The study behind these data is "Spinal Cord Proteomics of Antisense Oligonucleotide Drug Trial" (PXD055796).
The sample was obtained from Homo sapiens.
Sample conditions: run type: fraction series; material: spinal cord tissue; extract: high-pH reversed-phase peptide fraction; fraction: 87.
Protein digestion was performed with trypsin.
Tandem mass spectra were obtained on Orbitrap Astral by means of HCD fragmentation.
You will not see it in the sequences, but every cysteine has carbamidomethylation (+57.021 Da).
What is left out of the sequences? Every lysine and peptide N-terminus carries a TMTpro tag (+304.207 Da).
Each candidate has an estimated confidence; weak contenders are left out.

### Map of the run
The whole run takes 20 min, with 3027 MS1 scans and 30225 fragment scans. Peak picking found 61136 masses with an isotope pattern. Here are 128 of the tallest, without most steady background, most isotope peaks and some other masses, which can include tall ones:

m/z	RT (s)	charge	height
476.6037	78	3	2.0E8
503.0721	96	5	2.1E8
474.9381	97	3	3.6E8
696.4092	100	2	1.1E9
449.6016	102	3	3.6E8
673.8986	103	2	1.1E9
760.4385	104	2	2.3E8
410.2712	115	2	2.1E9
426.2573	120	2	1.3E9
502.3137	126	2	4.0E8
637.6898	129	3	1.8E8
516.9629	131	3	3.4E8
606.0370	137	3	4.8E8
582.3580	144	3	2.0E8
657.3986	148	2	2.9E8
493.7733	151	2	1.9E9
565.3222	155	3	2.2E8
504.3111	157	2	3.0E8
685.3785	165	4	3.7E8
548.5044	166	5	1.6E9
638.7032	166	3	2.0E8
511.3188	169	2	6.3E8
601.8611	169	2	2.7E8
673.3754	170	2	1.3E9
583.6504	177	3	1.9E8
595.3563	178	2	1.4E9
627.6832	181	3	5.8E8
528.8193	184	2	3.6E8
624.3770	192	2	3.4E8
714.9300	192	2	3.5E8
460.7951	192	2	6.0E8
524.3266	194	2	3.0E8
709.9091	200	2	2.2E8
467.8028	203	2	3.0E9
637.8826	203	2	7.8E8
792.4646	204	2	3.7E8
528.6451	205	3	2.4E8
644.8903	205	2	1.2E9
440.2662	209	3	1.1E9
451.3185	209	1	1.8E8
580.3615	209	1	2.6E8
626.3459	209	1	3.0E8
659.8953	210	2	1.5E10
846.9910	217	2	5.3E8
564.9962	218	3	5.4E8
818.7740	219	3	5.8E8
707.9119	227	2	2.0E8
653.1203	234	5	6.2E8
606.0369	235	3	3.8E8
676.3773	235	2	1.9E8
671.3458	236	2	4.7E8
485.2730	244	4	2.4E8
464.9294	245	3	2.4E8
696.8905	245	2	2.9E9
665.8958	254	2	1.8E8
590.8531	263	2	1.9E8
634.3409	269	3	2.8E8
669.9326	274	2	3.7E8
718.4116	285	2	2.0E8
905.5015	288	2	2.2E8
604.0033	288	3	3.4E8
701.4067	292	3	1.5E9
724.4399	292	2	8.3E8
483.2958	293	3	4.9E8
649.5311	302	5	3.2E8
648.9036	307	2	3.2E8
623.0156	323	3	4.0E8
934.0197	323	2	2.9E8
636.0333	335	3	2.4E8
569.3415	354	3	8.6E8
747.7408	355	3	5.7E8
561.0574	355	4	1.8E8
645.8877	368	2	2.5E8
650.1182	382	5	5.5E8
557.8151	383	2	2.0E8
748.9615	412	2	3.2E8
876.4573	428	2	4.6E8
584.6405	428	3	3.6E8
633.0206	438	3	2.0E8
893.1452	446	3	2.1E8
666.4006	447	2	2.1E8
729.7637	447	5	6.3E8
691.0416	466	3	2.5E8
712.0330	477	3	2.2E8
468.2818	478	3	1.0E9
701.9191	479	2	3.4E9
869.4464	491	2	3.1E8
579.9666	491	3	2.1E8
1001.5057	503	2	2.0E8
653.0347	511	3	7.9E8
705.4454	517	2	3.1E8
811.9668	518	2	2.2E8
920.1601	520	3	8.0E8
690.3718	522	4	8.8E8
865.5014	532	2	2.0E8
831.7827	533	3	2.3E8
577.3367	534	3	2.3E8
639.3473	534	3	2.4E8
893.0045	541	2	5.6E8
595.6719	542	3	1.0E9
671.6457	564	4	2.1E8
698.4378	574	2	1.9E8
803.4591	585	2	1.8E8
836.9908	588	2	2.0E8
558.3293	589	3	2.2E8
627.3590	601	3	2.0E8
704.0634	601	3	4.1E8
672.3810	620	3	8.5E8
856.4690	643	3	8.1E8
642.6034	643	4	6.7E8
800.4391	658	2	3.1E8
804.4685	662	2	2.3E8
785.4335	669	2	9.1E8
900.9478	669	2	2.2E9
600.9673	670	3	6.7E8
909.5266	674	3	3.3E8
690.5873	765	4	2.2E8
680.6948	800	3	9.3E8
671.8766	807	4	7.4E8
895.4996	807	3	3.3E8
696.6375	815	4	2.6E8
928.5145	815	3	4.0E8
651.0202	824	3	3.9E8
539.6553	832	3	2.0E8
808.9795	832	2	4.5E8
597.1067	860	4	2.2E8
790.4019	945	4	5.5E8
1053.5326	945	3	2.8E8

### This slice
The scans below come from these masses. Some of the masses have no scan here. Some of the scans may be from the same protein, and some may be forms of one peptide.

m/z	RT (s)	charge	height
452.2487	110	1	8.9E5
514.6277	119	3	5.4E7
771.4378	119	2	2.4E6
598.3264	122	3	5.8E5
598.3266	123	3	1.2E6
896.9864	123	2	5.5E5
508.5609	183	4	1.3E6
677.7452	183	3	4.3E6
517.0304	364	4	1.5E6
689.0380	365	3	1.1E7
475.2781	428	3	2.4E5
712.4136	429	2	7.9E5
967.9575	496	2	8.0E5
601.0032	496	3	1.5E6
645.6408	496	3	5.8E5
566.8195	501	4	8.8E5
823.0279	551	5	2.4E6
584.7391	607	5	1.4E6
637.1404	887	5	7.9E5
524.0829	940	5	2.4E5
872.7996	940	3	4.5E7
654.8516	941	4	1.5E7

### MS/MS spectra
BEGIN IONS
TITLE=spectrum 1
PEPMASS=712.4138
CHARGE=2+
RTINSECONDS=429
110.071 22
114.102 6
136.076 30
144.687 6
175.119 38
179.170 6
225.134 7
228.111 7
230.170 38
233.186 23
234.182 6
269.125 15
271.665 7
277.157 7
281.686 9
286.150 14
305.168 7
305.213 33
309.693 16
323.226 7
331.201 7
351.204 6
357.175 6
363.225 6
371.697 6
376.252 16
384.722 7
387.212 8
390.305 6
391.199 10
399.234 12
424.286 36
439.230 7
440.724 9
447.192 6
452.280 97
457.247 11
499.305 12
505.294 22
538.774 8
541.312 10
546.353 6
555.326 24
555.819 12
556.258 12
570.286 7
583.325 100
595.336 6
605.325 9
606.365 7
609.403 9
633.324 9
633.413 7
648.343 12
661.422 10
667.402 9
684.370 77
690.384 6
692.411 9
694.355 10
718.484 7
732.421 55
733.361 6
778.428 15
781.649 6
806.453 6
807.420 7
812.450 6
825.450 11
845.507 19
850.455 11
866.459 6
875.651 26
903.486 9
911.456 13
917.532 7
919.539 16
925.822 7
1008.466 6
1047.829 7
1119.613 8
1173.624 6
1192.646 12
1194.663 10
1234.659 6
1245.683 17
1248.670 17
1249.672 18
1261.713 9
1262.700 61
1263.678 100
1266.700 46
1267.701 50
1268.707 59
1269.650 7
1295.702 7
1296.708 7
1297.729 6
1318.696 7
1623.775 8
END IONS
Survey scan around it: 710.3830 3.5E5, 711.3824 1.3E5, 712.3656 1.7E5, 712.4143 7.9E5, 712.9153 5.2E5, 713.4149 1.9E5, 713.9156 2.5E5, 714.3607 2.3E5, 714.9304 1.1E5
Explained peaks: y1 175.119, y5 692.411, y6 806.453, y7 919.539, b1 376.252, b2 505.294, b4 732.421, b5 845.507, y2-NH3 286.150, y3-NH3 399.234, immonium Y 136.076, cleaved tag 305.213
Rank 1: AEINLYLQR
Probability: 0.90
Other possibilities: n/a
From: Peptidyl-prolyl cis-trans isomerase FKBP7 (FKBP7, Q9Y680)

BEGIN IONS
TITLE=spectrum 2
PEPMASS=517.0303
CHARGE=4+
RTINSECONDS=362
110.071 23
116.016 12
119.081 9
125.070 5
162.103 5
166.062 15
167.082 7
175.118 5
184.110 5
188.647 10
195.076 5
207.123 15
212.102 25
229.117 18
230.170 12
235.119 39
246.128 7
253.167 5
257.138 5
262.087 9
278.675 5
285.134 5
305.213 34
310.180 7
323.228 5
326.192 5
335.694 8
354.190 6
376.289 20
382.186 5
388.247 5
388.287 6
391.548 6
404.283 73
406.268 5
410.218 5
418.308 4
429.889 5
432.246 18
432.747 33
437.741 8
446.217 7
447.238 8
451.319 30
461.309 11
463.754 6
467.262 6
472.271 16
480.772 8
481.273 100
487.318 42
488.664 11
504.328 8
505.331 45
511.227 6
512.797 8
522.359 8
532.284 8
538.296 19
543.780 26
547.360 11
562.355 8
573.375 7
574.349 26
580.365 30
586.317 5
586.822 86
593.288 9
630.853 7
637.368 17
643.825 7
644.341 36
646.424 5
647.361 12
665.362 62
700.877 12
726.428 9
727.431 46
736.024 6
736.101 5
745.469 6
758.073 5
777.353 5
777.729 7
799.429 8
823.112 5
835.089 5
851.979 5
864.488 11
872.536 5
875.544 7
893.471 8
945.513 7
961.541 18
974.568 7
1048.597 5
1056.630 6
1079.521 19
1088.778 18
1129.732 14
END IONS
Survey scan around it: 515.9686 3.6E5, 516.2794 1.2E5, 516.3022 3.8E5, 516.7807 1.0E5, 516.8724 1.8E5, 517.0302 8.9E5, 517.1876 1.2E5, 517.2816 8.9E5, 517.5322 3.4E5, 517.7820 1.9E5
Explained peaks: y1 451.319, y2 580.365, y3 727.431, y4 864.488, y4++ 432.747, y5 961.541, y5++ 481.273, y6++ 538.296, y7++ 586.822, y7+++ 391.548, y8++ 644.341, y8+++ 429.889, y9++ 700.877, b1 404.283, b2 505.331, b3 665.362, b5 893.471, y2-H2O 562.355, y5-H2O++ 472.271, b2-H2O 487.318, a1 376.289, a3 637.368, PH-CO internal 207.123, PN internal 212.102, LD internal 229.117, PH internal 235.119, HF-CO internal 257.138, TC internal 262.087, HF internal 285.134, PHF internal 382.186, PNPH internal 446.217, PHFE internal 511.227, immonium H 110.071, cleaved tag 305.213
Rank 1: VTCLDPNPHFEK
Probability: 0.99
Other possibilities: n/a
From: Thiol S-methyltransferase TMT1B (TMT1B, Q6UX53)

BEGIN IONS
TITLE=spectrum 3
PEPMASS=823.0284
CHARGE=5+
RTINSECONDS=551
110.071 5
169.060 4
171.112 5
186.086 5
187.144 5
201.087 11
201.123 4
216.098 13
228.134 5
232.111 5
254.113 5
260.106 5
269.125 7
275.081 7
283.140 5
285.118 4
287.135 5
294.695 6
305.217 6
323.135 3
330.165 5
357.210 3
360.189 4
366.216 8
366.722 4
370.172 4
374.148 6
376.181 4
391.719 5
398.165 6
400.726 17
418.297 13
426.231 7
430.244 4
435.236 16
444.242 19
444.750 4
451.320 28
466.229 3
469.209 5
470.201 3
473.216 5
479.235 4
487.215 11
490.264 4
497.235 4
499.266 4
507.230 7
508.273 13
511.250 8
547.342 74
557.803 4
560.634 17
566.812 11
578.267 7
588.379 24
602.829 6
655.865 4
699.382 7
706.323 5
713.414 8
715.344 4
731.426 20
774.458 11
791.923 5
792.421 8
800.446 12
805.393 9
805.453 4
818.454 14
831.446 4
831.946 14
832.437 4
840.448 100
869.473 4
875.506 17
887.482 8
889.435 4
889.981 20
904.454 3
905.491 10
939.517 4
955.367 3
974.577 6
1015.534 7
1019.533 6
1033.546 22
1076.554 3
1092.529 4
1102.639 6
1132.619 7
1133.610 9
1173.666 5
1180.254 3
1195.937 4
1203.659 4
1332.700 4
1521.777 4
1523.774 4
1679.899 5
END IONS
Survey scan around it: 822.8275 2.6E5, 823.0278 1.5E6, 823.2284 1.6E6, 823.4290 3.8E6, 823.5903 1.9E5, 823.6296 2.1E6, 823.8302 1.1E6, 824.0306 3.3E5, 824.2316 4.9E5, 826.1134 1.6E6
Explained peaks: y1 451.320, y2 588.379, y2++ 294.695, y3 774.458, y4 875.506, y5 974.577, y6 1102.639, y7 1173.666, y8++ 655.865, y9++ 699.382, y11++ 791.923, y12 1679.899, y12++ 840.448, y12+++ 560.634, y13++ 889.981, y14++ 939.517, y15++ 1019.533, y16++ 1076.554, b1 418.297, b2 547.342, b4 731.426, b5 818.454, b6 905.491, b7 1033.546, b8 1132.619, b9 1203.659, b10 1332.700, y12-H2O++ 831.446, y12-NH3++ 831.946, b4-H2O 713.414, b5-H2O 800.446, b6-H2O 887.482, b7-H2O 1015.534, VA internal 171.112, GQ internal 186.086, AE internal 201.087, VT internal 201.123, SQ internal 216.098, QV internal 228.134, CV-CO internal 232.111, CV internal 260.106, GQT-H2O internal 269.125, NC internal 275.081, PGQ internal 283.140, GQT internal 287.135, TLD internal 330.165, PGQS internal 370.172, NCV internal 374.148, NCVV internal 473.216, PSSSQ internal 487.215, PGQSH internal 507.230, PGQSHA internal 578.267, immonium H 110.071, cleaved tag 305.217, y11++ 13C 792.421
Rank 1: IEPSSSQVAEGQTLDLNCVVPGQSHAQVTWHK
Probability: 0.99
Other possibilities: n/a
From: Basement membrane-specific heparan sulfate proteoglycan core protein (HSPG2, P98160)

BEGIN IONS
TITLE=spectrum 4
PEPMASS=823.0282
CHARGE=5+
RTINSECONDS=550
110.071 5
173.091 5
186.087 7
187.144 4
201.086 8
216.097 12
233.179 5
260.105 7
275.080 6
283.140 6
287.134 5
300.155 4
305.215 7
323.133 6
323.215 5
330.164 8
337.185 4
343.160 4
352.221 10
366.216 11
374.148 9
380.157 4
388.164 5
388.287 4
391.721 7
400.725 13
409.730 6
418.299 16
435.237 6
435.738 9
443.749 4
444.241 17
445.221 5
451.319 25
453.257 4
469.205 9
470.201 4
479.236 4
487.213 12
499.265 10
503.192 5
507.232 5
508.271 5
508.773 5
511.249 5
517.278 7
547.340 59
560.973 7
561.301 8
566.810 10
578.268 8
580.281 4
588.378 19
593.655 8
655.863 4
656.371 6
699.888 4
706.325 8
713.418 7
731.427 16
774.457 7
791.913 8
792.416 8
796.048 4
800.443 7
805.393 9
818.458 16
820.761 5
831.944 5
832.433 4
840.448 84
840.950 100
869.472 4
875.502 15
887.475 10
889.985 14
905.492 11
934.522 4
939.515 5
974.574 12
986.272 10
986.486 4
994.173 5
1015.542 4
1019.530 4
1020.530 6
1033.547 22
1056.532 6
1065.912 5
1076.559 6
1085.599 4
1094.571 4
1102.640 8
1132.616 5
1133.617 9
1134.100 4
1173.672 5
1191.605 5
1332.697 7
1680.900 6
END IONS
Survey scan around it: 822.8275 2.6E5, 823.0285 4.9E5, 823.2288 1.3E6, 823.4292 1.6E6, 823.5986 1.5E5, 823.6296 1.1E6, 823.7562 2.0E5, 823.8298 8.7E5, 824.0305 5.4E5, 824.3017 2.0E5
The same precursor as scan 3 and at about the same time. The peaks in common include that scan's y7, y8++, y11++, y12++, y13++, y14++, y15++ and y16++.
Explained peaks: y1 451.319, y2 588.378, y3 774.457, y4 875.502, y5 974.574, y6 1102.640, y7 1173.672, y8++ 655.863, y11++ 791.913, y12++ 840.448, y13++ 889.985, y13+++ 593.655, y14++ 939.515, y15++ 1019.530, y16++ 1076.559, b1 418.299, b2 547.340, b4 731.427, b5 818.458, b6 905.492, b7 1033.547, b8 1132.616, b10 1332.697, y6-NH3 1085.599, y12-NH3++ 831.944, b4-H2O 713.418, b5-H2O 800.443, b6-H2O 887.475, b7-H2O 1015.542, AE-CO internal 173.091, GQ internal 186.087, AE internal 201.086, SQ internal 216.097, CV internal 260.105, NC internal 275.080, PGQ internal 283.140, GQT internal 287.134, VAE internal 300.155, TLD internal 330.164, DLN internal 343.160, NCV internal 374.148, LNC internal 388.164, PSSSQ internal 487.213, DLNC internal 503.192, PGQSH internal 507.232, PGQSHA internal 578.268, immonium H 110.071, cleaved tag 305.215, y8++ 13C 656.371, y11++ 13C 792.416, y12++ 13C 840.950
Rank 1: IEPSSSQVAEGQTLDLNCVVPGQSHAQVTWHK
Probability: 0.99
Other possibilities: n/a
From: Basement membrane-specific heparan sulfate proteoglycan core protein (HSPG2, P98160)

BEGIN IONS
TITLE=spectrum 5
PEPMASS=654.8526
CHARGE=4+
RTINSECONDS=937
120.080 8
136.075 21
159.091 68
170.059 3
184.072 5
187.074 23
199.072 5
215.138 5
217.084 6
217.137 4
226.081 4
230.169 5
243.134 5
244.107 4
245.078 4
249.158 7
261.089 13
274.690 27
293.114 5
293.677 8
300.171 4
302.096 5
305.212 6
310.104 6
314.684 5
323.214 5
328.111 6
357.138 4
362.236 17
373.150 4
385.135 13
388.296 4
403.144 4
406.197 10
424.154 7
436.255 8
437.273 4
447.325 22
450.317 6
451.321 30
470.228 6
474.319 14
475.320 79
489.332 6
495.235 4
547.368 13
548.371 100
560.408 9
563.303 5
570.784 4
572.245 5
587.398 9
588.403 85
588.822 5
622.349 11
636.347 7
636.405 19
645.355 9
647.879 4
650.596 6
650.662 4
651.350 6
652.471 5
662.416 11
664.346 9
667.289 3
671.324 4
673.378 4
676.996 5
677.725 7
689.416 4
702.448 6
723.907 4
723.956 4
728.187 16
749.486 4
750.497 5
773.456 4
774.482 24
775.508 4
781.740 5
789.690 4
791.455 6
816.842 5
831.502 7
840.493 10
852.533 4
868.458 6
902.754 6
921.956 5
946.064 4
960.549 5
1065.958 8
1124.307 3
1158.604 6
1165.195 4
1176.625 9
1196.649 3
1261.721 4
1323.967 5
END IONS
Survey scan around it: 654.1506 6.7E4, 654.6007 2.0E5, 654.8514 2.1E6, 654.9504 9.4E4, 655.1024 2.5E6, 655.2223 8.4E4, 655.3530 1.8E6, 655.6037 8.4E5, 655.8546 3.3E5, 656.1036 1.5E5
Explained peaks: y1 451.321, y2 548.371, y2++ 274.690, y3 662.416, y4 791.455, y7 1196.649, y8++ 664.346, y13++ 921.956, b1 362.236, b2 475.320, b3 588.403, b4 774.482, b5 831.502, b6 960.549, b8 1176.625, y4-H2O 773.456, b8-H2O 1158.604, a2 447.325, a3 560.408, p-NH3++++ 650.596, DT-H2O internal 199.072, TL internal 215.138, DT internal 217.084, LE internal 243.134, WG internal 244.107, ED internal 245.078, ME internal 261.089, EY internal 293.114, IW internal 300.171, GED internal 302.096, WGE internal 373.150, GEDT internal 403.144, EYL internal 406.197, MEY internal 424.154, immonium Y 136.075, immonium W 159.091, cleaved tag 305.212
Rank 1: GIIWGEDTLMEYLENPK
Probability: 0.99
Other possibilities: n/a
From: Cytochrome c (CYCS, P99999)

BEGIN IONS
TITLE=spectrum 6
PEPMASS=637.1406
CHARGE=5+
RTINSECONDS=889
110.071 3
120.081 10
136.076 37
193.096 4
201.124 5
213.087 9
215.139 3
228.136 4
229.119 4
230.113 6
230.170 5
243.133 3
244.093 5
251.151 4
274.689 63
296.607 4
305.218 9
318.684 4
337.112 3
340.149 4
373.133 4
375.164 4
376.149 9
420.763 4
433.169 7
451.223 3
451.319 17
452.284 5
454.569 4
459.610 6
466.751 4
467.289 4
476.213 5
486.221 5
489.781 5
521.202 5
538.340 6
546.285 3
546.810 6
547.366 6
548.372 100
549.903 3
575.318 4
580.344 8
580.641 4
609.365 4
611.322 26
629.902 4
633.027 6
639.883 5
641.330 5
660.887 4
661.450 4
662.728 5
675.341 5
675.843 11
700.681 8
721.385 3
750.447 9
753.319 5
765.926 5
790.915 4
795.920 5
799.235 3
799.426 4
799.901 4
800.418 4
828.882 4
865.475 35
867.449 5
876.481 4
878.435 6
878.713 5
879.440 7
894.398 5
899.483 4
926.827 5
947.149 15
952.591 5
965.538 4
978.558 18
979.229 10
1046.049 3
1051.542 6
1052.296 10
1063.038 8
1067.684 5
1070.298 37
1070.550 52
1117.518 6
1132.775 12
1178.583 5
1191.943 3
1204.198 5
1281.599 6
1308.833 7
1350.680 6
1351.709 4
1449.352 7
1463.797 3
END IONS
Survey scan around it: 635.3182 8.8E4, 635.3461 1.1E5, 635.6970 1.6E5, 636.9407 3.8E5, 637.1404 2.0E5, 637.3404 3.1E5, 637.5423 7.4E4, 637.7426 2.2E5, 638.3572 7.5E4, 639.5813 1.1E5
Explained peaks: y1 451.319, y2 548.372, y2++ 274.689, y3 661.450, y11++ 721.385, b1 452.284, b2 580.344, b4 750.447, b5 865.475, b6 978.558, b9 1350.680, a3 609.365, p++++ 795.920, LGG internal 228.136, NEE internal 373.133, GGYP internal 375.164, YPD internal 376.149, GYPD internal 433.169, LNEE internal 486.221, immonium F 120.081, immonium Y 136.076
Rank 1: FQGLDLNEELYLGGYPDYGAIPK as its M+1 isotope
Probability: 0.99
Other possibilities: n/a
From: Basement membrane-specific heparan sulfate proteoglycan core protein (HSPG2, P98160)

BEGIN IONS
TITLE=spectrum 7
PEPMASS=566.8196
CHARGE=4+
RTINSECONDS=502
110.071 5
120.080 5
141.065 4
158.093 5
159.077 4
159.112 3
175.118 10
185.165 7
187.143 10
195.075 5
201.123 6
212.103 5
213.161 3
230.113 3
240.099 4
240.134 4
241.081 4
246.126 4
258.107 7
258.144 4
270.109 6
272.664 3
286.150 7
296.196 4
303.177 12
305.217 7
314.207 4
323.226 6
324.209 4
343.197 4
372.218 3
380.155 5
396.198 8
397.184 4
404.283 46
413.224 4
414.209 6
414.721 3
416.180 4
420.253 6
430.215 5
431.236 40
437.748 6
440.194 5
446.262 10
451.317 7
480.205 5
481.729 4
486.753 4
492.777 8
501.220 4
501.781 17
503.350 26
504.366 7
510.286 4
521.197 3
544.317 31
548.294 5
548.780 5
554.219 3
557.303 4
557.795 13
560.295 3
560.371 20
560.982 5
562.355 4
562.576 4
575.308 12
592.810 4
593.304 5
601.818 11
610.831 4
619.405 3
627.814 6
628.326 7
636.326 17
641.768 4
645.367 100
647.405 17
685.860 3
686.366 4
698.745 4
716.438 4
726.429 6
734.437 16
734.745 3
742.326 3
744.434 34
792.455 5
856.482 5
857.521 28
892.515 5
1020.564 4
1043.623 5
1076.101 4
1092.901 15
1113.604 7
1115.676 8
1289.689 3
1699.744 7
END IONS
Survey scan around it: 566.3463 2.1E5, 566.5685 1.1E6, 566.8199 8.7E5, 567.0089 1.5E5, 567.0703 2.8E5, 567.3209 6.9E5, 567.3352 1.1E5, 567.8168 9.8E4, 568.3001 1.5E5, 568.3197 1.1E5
Explained peaks: y1 175.118, y2 303.177, y3 431.236, y4 544.317, y4++ 272.664, y5 645.367, y6 744.434, y7 857.521, y9 1043.623, b1 404.283, b2 503.350, b3 560.371, b4 647.405, b5 734.437, b8 1020.564, y1-NH3 158.093, y2-NH3 286.150, y3-H2O 413.224, y3-NH3 414.209, y6-H2O 726.429, a4 619.405, GT-H2O internal 141.065, GT internal 159.077, VL-CO internal 185.165, VT internal 201.123, TQ-H2O internal 212.103, VL internal 213.161, TQ internal 230.113, QE-H2O internal 240.099, ASV-H2O internal 240.134, QE internal 258.107, ASV internal 258.144, LVT-H2O internal 296.196, LVT internal 314.207, TIQ internal 343.197, GTQE internal 416.180, cleaved tag 305.217
Rank 1: VVGSSGTQEASVLVTIQQR as its M+1 isotope
Probability: 0.99
Other possibilities: n/a
From: Basement membrane-specific heparan sulfate proteoglycan core protein (HSPG2, P98160)

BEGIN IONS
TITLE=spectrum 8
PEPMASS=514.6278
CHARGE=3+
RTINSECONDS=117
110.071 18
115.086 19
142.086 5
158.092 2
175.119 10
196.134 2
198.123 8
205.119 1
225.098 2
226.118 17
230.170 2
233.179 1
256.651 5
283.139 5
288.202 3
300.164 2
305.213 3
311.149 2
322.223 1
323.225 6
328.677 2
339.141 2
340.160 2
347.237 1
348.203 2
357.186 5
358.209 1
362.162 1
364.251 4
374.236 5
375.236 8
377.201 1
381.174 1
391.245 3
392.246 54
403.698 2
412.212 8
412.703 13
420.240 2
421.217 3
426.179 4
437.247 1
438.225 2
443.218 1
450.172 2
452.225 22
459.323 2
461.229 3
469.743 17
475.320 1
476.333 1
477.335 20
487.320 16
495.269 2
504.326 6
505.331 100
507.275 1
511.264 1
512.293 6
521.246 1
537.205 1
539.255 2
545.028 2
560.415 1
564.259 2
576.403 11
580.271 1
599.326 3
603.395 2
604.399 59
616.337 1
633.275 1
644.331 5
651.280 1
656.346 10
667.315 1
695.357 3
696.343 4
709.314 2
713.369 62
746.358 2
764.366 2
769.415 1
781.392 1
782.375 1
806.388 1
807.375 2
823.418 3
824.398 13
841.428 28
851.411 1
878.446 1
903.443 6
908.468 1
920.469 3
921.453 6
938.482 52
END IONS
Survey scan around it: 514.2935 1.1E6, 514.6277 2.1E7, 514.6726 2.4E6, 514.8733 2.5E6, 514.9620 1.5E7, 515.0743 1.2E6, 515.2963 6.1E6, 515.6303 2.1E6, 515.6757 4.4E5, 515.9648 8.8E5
Explained peaks: y1 175.119, y2 288.202, y3 375.236, y4 512.293, y4++ 256.651, y5 599.326, y5++ 300.164, y6 656.346, y6++ 328.677, y7 713.369, y7++ 357.186, y8 841.428, y8++ 421.217, y9 938.482, y9++ 469.743, b1 392.246, b2 505.331, b3 604.399, y1-NH3 158.092, y3-NH3 358.209, y4-NH3 495.269, y7-H2O 695.357, y7-NH3 696.343, y8-H2O 823.418, y8-NH3 824.398, y8-H2O++ 412.212, y8-NH3++ 412.703, y9-H2O 920.469, y9-NH3 921.453, y9-NH3++ 461.229, b2-H2O 487.320, a1 364.251, a2 477.335, a3 576.403, PQ-CO internal 198.123, SH internal 225.098, PQ internal 226.118, PQG internal 283.139, GGSH internal 339.141, PQGG internal 340.160, immonium H 110.071, cleaved tag 305.213
Rank 1: SIVPQGGSHSLR
Probability: 0.99
Other possibilities: n/a
From: Basement membrane-specific heparan sulfate proteoglycan core protein (HSPG2, P98160)

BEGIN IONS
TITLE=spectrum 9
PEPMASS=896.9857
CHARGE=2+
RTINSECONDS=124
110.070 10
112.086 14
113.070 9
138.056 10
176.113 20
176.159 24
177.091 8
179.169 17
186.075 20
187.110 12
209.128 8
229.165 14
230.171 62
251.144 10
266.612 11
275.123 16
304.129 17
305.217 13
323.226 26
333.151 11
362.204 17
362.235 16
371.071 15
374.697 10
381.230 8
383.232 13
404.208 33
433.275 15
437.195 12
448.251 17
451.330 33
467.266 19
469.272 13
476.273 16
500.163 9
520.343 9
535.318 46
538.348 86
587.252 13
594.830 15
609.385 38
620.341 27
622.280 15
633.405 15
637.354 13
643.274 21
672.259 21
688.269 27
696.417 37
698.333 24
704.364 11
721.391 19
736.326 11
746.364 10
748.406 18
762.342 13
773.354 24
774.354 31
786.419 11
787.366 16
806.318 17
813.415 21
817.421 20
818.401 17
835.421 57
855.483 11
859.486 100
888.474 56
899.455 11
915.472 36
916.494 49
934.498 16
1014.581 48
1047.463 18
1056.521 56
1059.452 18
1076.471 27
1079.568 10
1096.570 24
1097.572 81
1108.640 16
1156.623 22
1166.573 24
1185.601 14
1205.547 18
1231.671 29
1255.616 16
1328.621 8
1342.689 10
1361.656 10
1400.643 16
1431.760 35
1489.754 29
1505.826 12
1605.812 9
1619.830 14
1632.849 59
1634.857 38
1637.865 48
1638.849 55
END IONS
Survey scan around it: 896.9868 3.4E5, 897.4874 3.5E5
Explained peaks: y2 538.348, y3 609.385, y4 696.417, y5 859.486, y11 1431.760, b1 362.235, b2 476.273, b4 620.341, b5 748.406, b6 835.421, b7 934.498, b8 1097.572, b10 1255.616, y2-H2O 520.343, y8-NH3 1156.623, b6-H2O 817.421, b6-NH3 818.401, b7-H2O 916.494, b9-H2O 1166.573, a3 535.318, p-NH3++ 888.474
Rank 1: GNSGQSVYSASK
Probability: 0.99
Other possibilities: n/a
From: 3-oxoacyl-[acyl-carrier-protein] reductase (CBR4, Q8N4T8)

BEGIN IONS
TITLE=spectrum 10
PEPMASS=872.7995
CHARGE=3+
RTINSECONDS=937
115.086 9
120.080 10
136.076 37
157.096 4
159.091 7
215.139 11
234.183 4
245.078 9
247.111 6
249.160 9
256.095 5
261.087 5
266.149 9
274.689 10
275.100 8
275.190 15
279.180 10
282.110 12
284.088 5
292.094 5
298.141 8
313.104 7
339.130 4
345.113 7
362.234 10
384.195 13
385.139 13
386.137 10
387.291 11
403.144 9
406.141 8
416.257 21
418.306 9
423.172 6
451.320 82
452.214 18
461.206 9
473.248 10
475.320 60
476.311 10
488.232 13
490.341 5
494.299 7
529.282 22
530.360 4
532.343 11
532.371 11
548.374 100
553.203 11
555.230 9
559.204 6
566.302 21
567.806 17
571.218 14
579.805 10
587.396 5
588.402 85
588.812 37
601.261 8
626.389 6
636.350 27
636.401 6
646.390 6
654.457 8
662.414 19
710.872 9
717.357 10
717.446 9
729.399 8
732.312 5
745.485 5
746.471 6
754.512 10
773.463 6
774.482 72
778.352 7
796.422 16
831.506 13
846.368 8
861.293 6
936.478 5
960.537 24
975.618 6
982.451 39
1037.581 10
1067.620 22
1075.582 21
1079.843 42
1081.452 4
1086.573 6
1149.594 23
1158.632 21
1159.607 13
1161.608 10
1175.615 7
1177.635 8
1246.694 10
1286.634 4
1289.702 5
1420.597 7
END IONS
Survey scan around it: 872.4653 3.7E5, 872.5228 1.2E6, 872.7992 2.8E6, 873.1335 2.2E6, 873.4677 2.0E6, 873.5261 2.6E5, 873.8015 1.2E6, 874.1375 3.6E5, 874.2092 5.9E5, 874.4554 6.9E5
The same neutral mass as scan 5, at another charge and at about the same time. The peaks in common include scan 5's b3, b4, b5, b6, y1, y2, y2++ and y3.
Explained peaks: y1 451.320, y2 548.374, y2++ 274.689, y3 662.414, y6 1067.620, b1 362.234, b2 475.320, b3 588.402, b4 774.482, b5 831.506, b6 960.537, b7 1075.582, b9 1289.702, y2-H2O 530.360, TL internal 215.139, ED internal 245.078, GEDT internal 403.144, DTLM internal 461.206, immonium Y 136.076, immonium W 159.091
Rank 1: GIIWGEDTLMEYLENPK
Probability: 0.99
Other possibilities: n/a
From: Cytochrome c (CYCS, P99999)

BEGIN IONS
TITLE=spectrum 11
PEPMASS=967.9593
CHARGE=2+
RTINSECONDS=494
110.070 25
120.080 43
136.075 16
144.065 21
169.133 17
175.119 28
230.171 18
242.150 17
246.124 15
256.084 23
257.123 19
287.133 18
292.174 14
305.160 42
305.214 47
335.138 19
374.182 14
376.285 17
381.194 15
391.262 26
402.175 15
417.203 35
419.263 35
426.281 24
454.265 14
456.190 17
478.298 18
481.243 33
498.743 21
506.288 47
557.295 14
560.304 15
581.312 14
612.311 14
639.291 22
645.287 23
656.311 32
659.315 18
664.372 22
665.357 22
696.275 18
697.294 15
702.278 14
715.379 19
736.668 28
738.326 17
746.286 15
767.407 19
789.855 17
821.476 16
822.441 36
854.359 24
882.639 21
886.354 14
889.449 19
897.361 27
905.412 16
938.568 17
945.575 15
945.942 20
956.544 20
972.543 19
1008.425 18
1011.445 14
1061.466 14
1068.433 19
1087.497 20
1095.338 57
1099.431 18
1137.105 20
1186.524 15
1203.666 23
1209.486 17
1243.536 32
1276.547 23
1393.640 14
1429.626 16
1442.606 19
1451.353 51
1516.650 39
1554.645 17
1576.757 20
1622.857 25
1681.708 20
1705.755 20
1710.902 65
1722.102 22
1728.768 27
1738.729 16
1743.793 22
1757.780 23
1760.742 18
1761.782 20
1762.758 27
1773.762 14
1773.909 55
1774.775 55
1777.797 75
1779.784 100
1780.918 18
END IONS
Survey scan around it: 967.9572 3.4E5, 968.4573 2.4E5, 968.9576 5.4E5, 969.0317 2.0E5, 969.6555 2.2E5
Explained peaks: y1 175.119, y5 656.311, y10 1186.524, y11 1243.536, y12 1429.626, y13 1516.650, b1 419.263, b2 506.288, b10 1393.640, y2-NH3 305.160, y5-NH3 639.291, y8-NH3 1011.445, y9-NH3 1068.433, b6-H2O 889.449, b13-NH3 1743.793, a1 391.262, a2 478.298, a3 664.372, WGTG internal 402.175, immonium F 120.080, immonium Y 136.075, cleaved tag 305.214
Rank 1: NSWGTGWGENGYFR
Probability: 0.99
Other possibilities: n/a
From: Dipeptidyl peptidase 1 (CTSC, P53634)

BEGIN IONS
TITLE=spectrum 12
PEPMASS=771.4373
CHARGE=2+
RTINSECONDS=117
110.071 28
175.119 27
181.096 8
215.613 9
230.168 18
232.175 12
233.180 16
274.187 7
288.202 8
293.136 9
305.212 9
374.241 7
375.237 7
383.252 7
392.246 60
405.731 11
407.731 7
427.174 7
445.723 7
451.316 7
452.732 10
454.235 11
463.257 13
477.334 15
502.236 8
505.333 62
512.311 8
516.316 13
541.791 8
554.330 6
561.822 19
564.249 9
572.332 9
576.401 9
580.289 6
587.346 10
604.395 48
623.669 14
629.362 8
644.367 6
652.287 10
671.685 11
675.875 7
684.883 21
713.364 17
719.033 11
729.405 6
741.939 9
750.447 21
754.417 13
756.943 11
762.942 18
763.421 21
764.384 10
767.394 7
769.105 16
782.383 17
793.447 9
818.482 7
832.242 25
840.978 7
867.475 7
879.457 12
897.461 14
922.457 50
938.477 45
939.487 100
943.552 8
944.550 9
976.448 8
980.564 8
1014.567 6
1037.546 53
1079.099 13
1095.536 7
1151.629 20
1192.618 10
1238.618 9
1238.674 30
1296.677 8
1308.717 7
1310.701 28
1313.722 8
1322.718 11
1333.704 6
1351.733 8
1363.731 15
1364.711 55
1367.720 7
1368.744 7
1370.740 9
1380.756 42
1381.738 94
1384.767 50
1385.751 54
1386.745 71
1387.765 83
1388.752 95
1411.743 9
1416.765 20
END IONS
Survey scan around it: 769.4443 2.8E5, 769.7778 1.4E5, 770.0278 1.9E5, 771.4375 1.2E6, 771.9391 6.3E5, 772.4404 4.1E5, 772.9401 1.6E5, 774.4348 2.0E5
Same neutral mass as scan 8, at another charge and at about the same time. Recurring here: that scan's b1, b2, b3, y1, y2, y3, y7 and y9.
Explained peaks: y1 175.119, y2 288.202, y3 375.237, y7 713.364, y9 938.477, y10 1037.546, b1 392.246, b2 505.333, b3 604.395, b7 943.552, b11-NH3++ 675.875, a2 477.334, a3 576.401, PQGGSH internal 564.249, immonium H 110.071, cleaved tag 305.212, b7 13C 944.550
Rank 1: SIVPQGGSHSLR
Probability: 0.99
Other possibilities: n/a
From: Basement membrane-specific heparan sulfate proteoglycan core protein (HSPG2, P98160)

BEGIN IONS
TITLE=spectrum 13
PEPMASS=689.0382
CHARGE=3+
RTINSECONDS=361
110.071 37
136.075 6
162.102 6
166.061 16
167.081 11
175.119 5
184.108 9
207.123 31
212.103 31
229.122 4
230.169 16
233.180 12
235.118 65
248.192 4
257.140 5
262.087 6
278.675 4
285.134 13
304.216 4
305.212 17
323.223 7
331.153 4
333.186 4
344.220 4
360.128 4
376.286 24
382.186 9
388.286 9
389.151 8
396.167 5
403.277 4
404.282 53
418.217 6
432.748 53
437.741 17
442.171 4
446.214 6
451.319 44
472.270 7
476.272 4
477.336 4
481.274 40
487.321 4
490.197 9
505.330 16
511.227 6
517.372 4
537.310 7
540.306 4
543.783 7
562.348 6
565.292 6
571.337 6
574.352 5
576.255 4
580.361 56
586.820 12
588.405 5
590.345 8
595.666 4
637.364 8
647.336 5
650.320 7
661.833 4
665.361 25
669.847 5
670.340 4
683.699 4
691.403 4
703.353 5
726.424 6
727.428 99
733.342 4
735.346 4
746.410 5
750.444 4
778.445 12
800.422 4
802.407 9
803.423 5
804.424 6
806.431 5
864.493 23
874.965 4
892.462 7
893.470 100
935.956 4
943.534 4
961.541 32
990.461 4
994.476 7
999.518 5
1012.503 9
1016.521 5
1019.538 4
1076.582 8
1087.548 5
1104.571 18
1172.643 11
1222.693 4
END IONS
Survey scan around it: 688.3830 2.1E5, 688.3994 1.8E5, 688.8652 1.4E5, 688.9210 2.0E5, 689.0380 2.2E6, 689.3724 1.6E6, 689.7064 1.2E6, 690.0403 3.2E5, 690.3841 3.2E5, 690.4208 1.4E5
Same neutral mass as scan 2, in a different charge state and at about the same time. Recurring here: scan 2's y1, y2, y3, y4, y4++, y5, y5++ and y7++.
Explained peaks: y1 451.319, y2 580.361, y3 727.428, y4 864.493, y4++ 432.748, y5 961.541, y5++ 481.274, y7 1172.643, y7++ 586.820, b1 404.282, b2 505.330, b3 665.361, b4 778.445, b5 893.470, b7 1104.571, b9++ 669.847, y2-H2O 562.348, y5-H2O 943.534, y5-H2O++ 472.270, b2-H2O 487.321, b7-NH3 1087.548, a1 376.286, a2 477.336, a3 637.364, a4 750.444, PN-CO internal 184.108, PH-CO internal 207.123, PN internal 212.103, PH internal 235.118, HF-CO internal 257.140, TC internal 262.087, HF internal 285.134, PHF internal 382.186, CLD internal 389.151, PNPH internal 446.214, TCLD internal 490.197, PHFE internal 511.227, immonium H 110.071, cleaved tag 305.212
Rank 1: VTCLDPNPHFEK
Probability: 0.99
Other possibilities: n/a
From: Thiol S-methyltransferase TMT1B (TMT1B, Q6UX53)

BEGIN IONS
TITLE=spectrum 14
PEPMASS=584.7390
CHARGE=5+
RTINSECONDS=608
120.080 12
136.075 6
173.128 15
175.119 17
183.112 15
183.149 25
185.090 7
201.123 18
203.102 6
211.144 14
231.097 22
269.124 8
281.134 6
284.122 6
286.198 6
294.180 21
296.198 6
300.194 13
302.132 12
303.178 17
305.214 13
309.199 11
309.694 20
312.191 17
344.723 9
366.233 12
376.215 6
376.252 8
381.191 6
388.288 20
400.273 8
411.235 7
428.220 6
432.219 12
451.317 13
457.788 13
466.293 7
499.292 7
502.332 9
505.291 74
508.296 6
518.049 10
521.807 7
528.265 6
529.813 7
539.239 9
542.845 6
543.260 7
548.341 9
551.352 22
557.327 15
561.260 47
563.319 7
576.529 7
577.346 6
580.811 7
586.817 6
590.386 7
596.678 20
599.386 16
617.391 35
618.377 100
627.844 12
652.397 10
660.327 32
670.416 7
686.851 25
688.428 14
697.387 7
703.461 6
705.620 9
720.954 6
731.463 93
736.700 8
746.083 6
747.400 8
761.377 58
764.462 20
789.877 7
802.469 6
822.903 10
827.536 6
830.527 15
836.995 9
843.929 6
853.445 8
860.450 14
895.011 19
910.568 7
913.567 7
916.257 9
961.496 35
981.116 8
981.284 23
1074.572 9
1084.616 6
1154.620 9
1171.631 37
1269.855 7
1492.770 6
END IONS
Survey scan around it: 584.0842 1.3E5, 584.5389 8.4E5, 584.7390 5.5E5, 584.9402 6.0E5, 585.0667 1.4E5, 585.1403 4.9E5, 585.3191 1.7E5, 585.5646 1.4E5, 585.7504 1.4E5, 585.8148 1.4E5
Explained peaks: y1 175.119, y2 303.178, y3 432.219, y4 561.260, y4++ 281.134, y5 660.327, y6 761.377, y6++ 381.191, y7 860.450, y8 961.496, y9 1074.572, y10 1171.631, y11++ 802.469, y13+++ 596.678, b1 376.252, b2 505.291, b3 618.377, b4 731.463, b5 830.527, y4-H2O 543.260, y10-NH3 1154.620, y12-H2O++ 836.995, b6-H2O 913.567, a3 590.386, a4 703.461, VT-CO internal 173.128, VT-H2O internal 183.112, PI-CO internal 183.149, PS internal 185.090, VT internal 201.123, TE-CO internal 203.102, PI internal 211.144, TE internal 231.097, TEA-H2O internal 284.122, PIT-H2O internal 294.180, VTV internal 300.194, TEA internal 302.132, PIT internal 312.191, PSK-H2O internal 599.386, PSK internal 617.391, APSK internal 688.428, cleaved tag 305.214
Rank 1: AELLVTEAPSKPITVTVEEQR as its M+1 isotope
Probability: 0.99
Other possibilities: n/a
From: Basement membrane-specific heparan sulfate proteoglycan core protein (HSPG2, P98160)

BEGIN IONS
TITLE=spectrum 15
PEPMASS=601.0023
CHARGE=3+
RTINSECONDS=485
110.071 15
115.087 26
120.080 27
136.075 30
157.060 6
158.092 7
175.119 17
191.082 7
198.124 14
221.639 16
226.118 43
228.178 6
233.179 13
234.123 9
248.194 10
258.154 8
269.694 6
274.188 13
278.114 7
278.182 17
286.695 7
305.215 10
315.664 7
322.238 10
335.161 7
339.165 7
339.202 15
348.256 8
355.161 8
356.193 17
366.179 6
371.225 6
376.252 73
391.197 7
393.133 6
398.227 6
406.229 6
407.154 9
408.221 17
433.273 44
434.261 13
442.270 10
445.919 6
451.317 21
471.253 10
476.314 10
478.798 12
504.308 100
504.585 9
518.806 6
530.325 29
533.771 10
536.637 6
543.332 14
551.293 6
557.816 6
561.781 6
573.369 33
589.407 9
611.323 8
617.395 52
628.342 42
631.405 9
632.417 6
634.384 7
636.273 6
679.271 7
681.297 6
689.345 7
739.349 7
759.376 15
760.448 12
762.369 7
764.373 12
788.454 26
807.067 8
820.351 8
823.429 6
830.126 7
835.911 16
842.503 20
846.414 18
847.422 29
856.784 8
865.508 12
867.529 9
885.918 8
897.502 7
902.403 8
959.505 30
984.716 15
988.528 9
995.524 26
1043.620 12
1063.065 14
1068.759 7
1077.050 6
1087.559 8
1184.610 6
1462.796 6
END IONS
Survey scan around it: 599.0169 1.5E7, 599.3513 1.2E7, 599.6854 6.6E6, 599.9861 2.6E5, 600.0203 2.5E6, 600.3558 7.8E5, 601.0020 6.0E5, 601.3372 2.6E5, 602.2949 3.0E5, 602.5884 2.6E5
Explained peaks: y1 175.119, y2 274.188, y5 628.342, y6 759.376, y7 846.414, y8 959.505, y9 1087.559, y10 1184.610, b1 433.273, b2 504.308, b3 617.395, b5 842.503, y1-NH3 158.092, a2 476.314, LPQ internal 339.202, PQE internal 355.161, cleaved tag 305.215
Rank 1: QALPQISMPQEVR
Probability: 0.99
Other possibilities: n/a
From: Basement membrane-specific heparan sulfate proteoglycan core protein (HSPG2, P98160)

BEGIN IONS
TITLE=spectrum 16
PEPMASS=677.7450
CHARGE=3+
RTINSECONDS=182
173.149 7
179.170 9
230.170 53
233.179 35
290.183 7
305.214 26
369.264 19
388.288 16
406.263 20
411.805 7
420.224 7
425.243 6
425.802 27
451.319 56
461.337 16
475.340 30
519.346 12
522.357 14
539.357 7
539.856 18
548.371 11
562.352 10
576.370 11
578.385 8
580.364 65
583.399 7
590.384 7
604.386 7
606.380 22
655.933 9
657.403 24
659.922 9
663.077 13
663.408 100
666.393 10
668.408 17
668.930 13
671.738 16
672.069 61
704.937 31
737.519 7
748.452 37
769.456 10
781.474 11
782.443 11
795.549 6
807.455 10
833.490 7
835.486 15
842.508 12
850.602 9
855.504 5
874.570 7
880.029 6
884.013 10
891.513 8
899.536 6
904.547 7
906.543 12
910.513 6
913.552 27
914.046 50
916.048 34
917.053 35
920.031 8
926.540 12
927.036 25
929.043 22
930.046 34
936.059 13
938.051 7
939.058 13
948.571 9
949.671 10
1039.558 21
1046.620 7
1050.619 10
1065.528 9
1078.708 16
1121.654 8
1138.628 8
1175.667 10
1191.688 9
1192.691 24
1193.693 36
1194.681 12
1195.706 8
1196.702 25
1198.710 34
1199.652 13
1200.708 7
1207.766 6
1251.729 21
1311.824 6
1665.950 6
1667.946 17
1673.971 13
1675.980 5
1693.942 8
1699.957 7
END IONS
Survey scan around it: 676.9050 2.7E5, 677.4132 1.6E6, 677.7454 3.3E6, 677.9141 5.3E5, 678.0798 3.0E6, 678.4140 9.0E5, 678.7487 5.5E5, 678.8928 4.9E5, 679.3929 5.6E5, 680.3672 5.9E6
Explained peaks: y1 451.319, y2 580.364, b1 737.519, b1++ 369.264, b2 850.602, b2++ 425.802, b3 949.671, b3++ 475.340, b4 1078.708, b4++ 539.856, b5 1207.766, b5++ 604.386, y2-H2O 562.352, b8-H2O++ 781.474, p-NH3+++ 671.738, cleaved tag 305.214, p-NH3+++ 13C 672.069
Rank 1: KLVEESREK as its M+1 isotope
Probability: 0.90
Other possibilities: n/a
From: Ras suppressor protein 1 (RSU1, Q15404)

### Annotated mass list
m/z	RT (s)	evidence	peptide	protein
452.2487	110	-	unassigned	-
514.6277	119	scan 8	SIVPQGGSHSLR	HSPG2
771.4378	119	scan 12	SIVPQGGSHSLR	HSPG2
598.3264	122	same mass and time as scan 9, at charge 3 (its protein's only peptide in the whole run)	GNSGQSVYSASK	CBR4 (rests on one peptide)
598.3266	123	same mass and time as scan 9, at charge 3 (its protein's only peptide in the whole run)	GNSGQSVYSASK	CBR4 (rests on one peptide)
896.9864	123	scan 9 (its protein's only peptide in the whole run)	GNSGQSVYSASK	CBR4 (rests on one peptide)
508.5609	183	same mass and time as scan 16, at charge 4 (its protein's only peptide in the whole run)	KLVEESREK as its M+1 isotope	RSU1 (rests on one peptide)
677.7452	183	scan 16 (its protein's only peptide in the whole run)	KLVEESREK as its M+1 isotope	RSU1 (rests on one peptide)
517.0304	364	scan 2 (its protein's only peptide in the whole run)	VTCLDPNPHFEK	TMT1B (rests on one peptide)
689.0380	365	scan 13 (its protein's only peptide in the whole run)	VTCLDPNPHFEK	TMT1B (rests on one peptide)
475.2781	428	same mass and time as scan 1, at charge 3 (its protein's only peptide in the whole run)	AEINLYLQR	FKBP7 (rests on one peptide)
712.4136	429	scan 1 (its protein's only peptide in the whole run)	AEINLYLQR	FKBP7 (rests on one peptide)
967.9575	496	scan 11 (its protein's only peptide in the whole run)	NSWGTGWGENGYFR	CTSC (rests on one peptide)
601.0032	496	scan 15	QALPQISMPQEVR	HSPG2
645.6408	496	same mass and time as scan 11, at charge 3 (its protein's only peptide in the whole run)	NSWGTGWGENGYFR	CTSC (rests on one peptide)
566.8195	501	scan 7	VVGSSGTQEASVLVTIQQR as its M+1 isotope	HSPG2
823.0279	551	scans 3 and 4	IEPSSSQVAEGQTLDLNCVVPGQSHAQVTWHK	HSPG2
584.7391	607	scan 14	AELLVTEAPSKPITVTVEEQR as its M+1 isotope	HSPG2
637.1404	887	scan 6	FQGLDLNEELYLGGYPDYGAIPK as its M+1 isotope	HSPG2
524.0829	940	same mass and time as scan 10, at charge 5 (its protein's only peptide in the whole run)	GIIWGEDTLMEYLENPK	CYCS (rests on one peptide)
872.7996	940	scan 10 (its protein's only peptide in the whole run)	GIIWGEDTLMEYLENPK	CYCS (rests on one peptide)
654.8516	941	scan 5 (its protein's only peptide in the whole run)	GIIWGEDTLMEYLENPK	CYCS (rests on one peptide)

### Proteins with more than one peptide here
- Scans 3, 4, 6, 7, 8, 12, 14 and 15: 6 peptides of Basement membrane-specific heparan sulfate proteoglycan core protein (HSPG2, P98160). These scans cover residues 1686-1697, 1759-1779, 2345-2376, 2505-2523, 3573-3585 and 3787-3809 of its 4391 residues.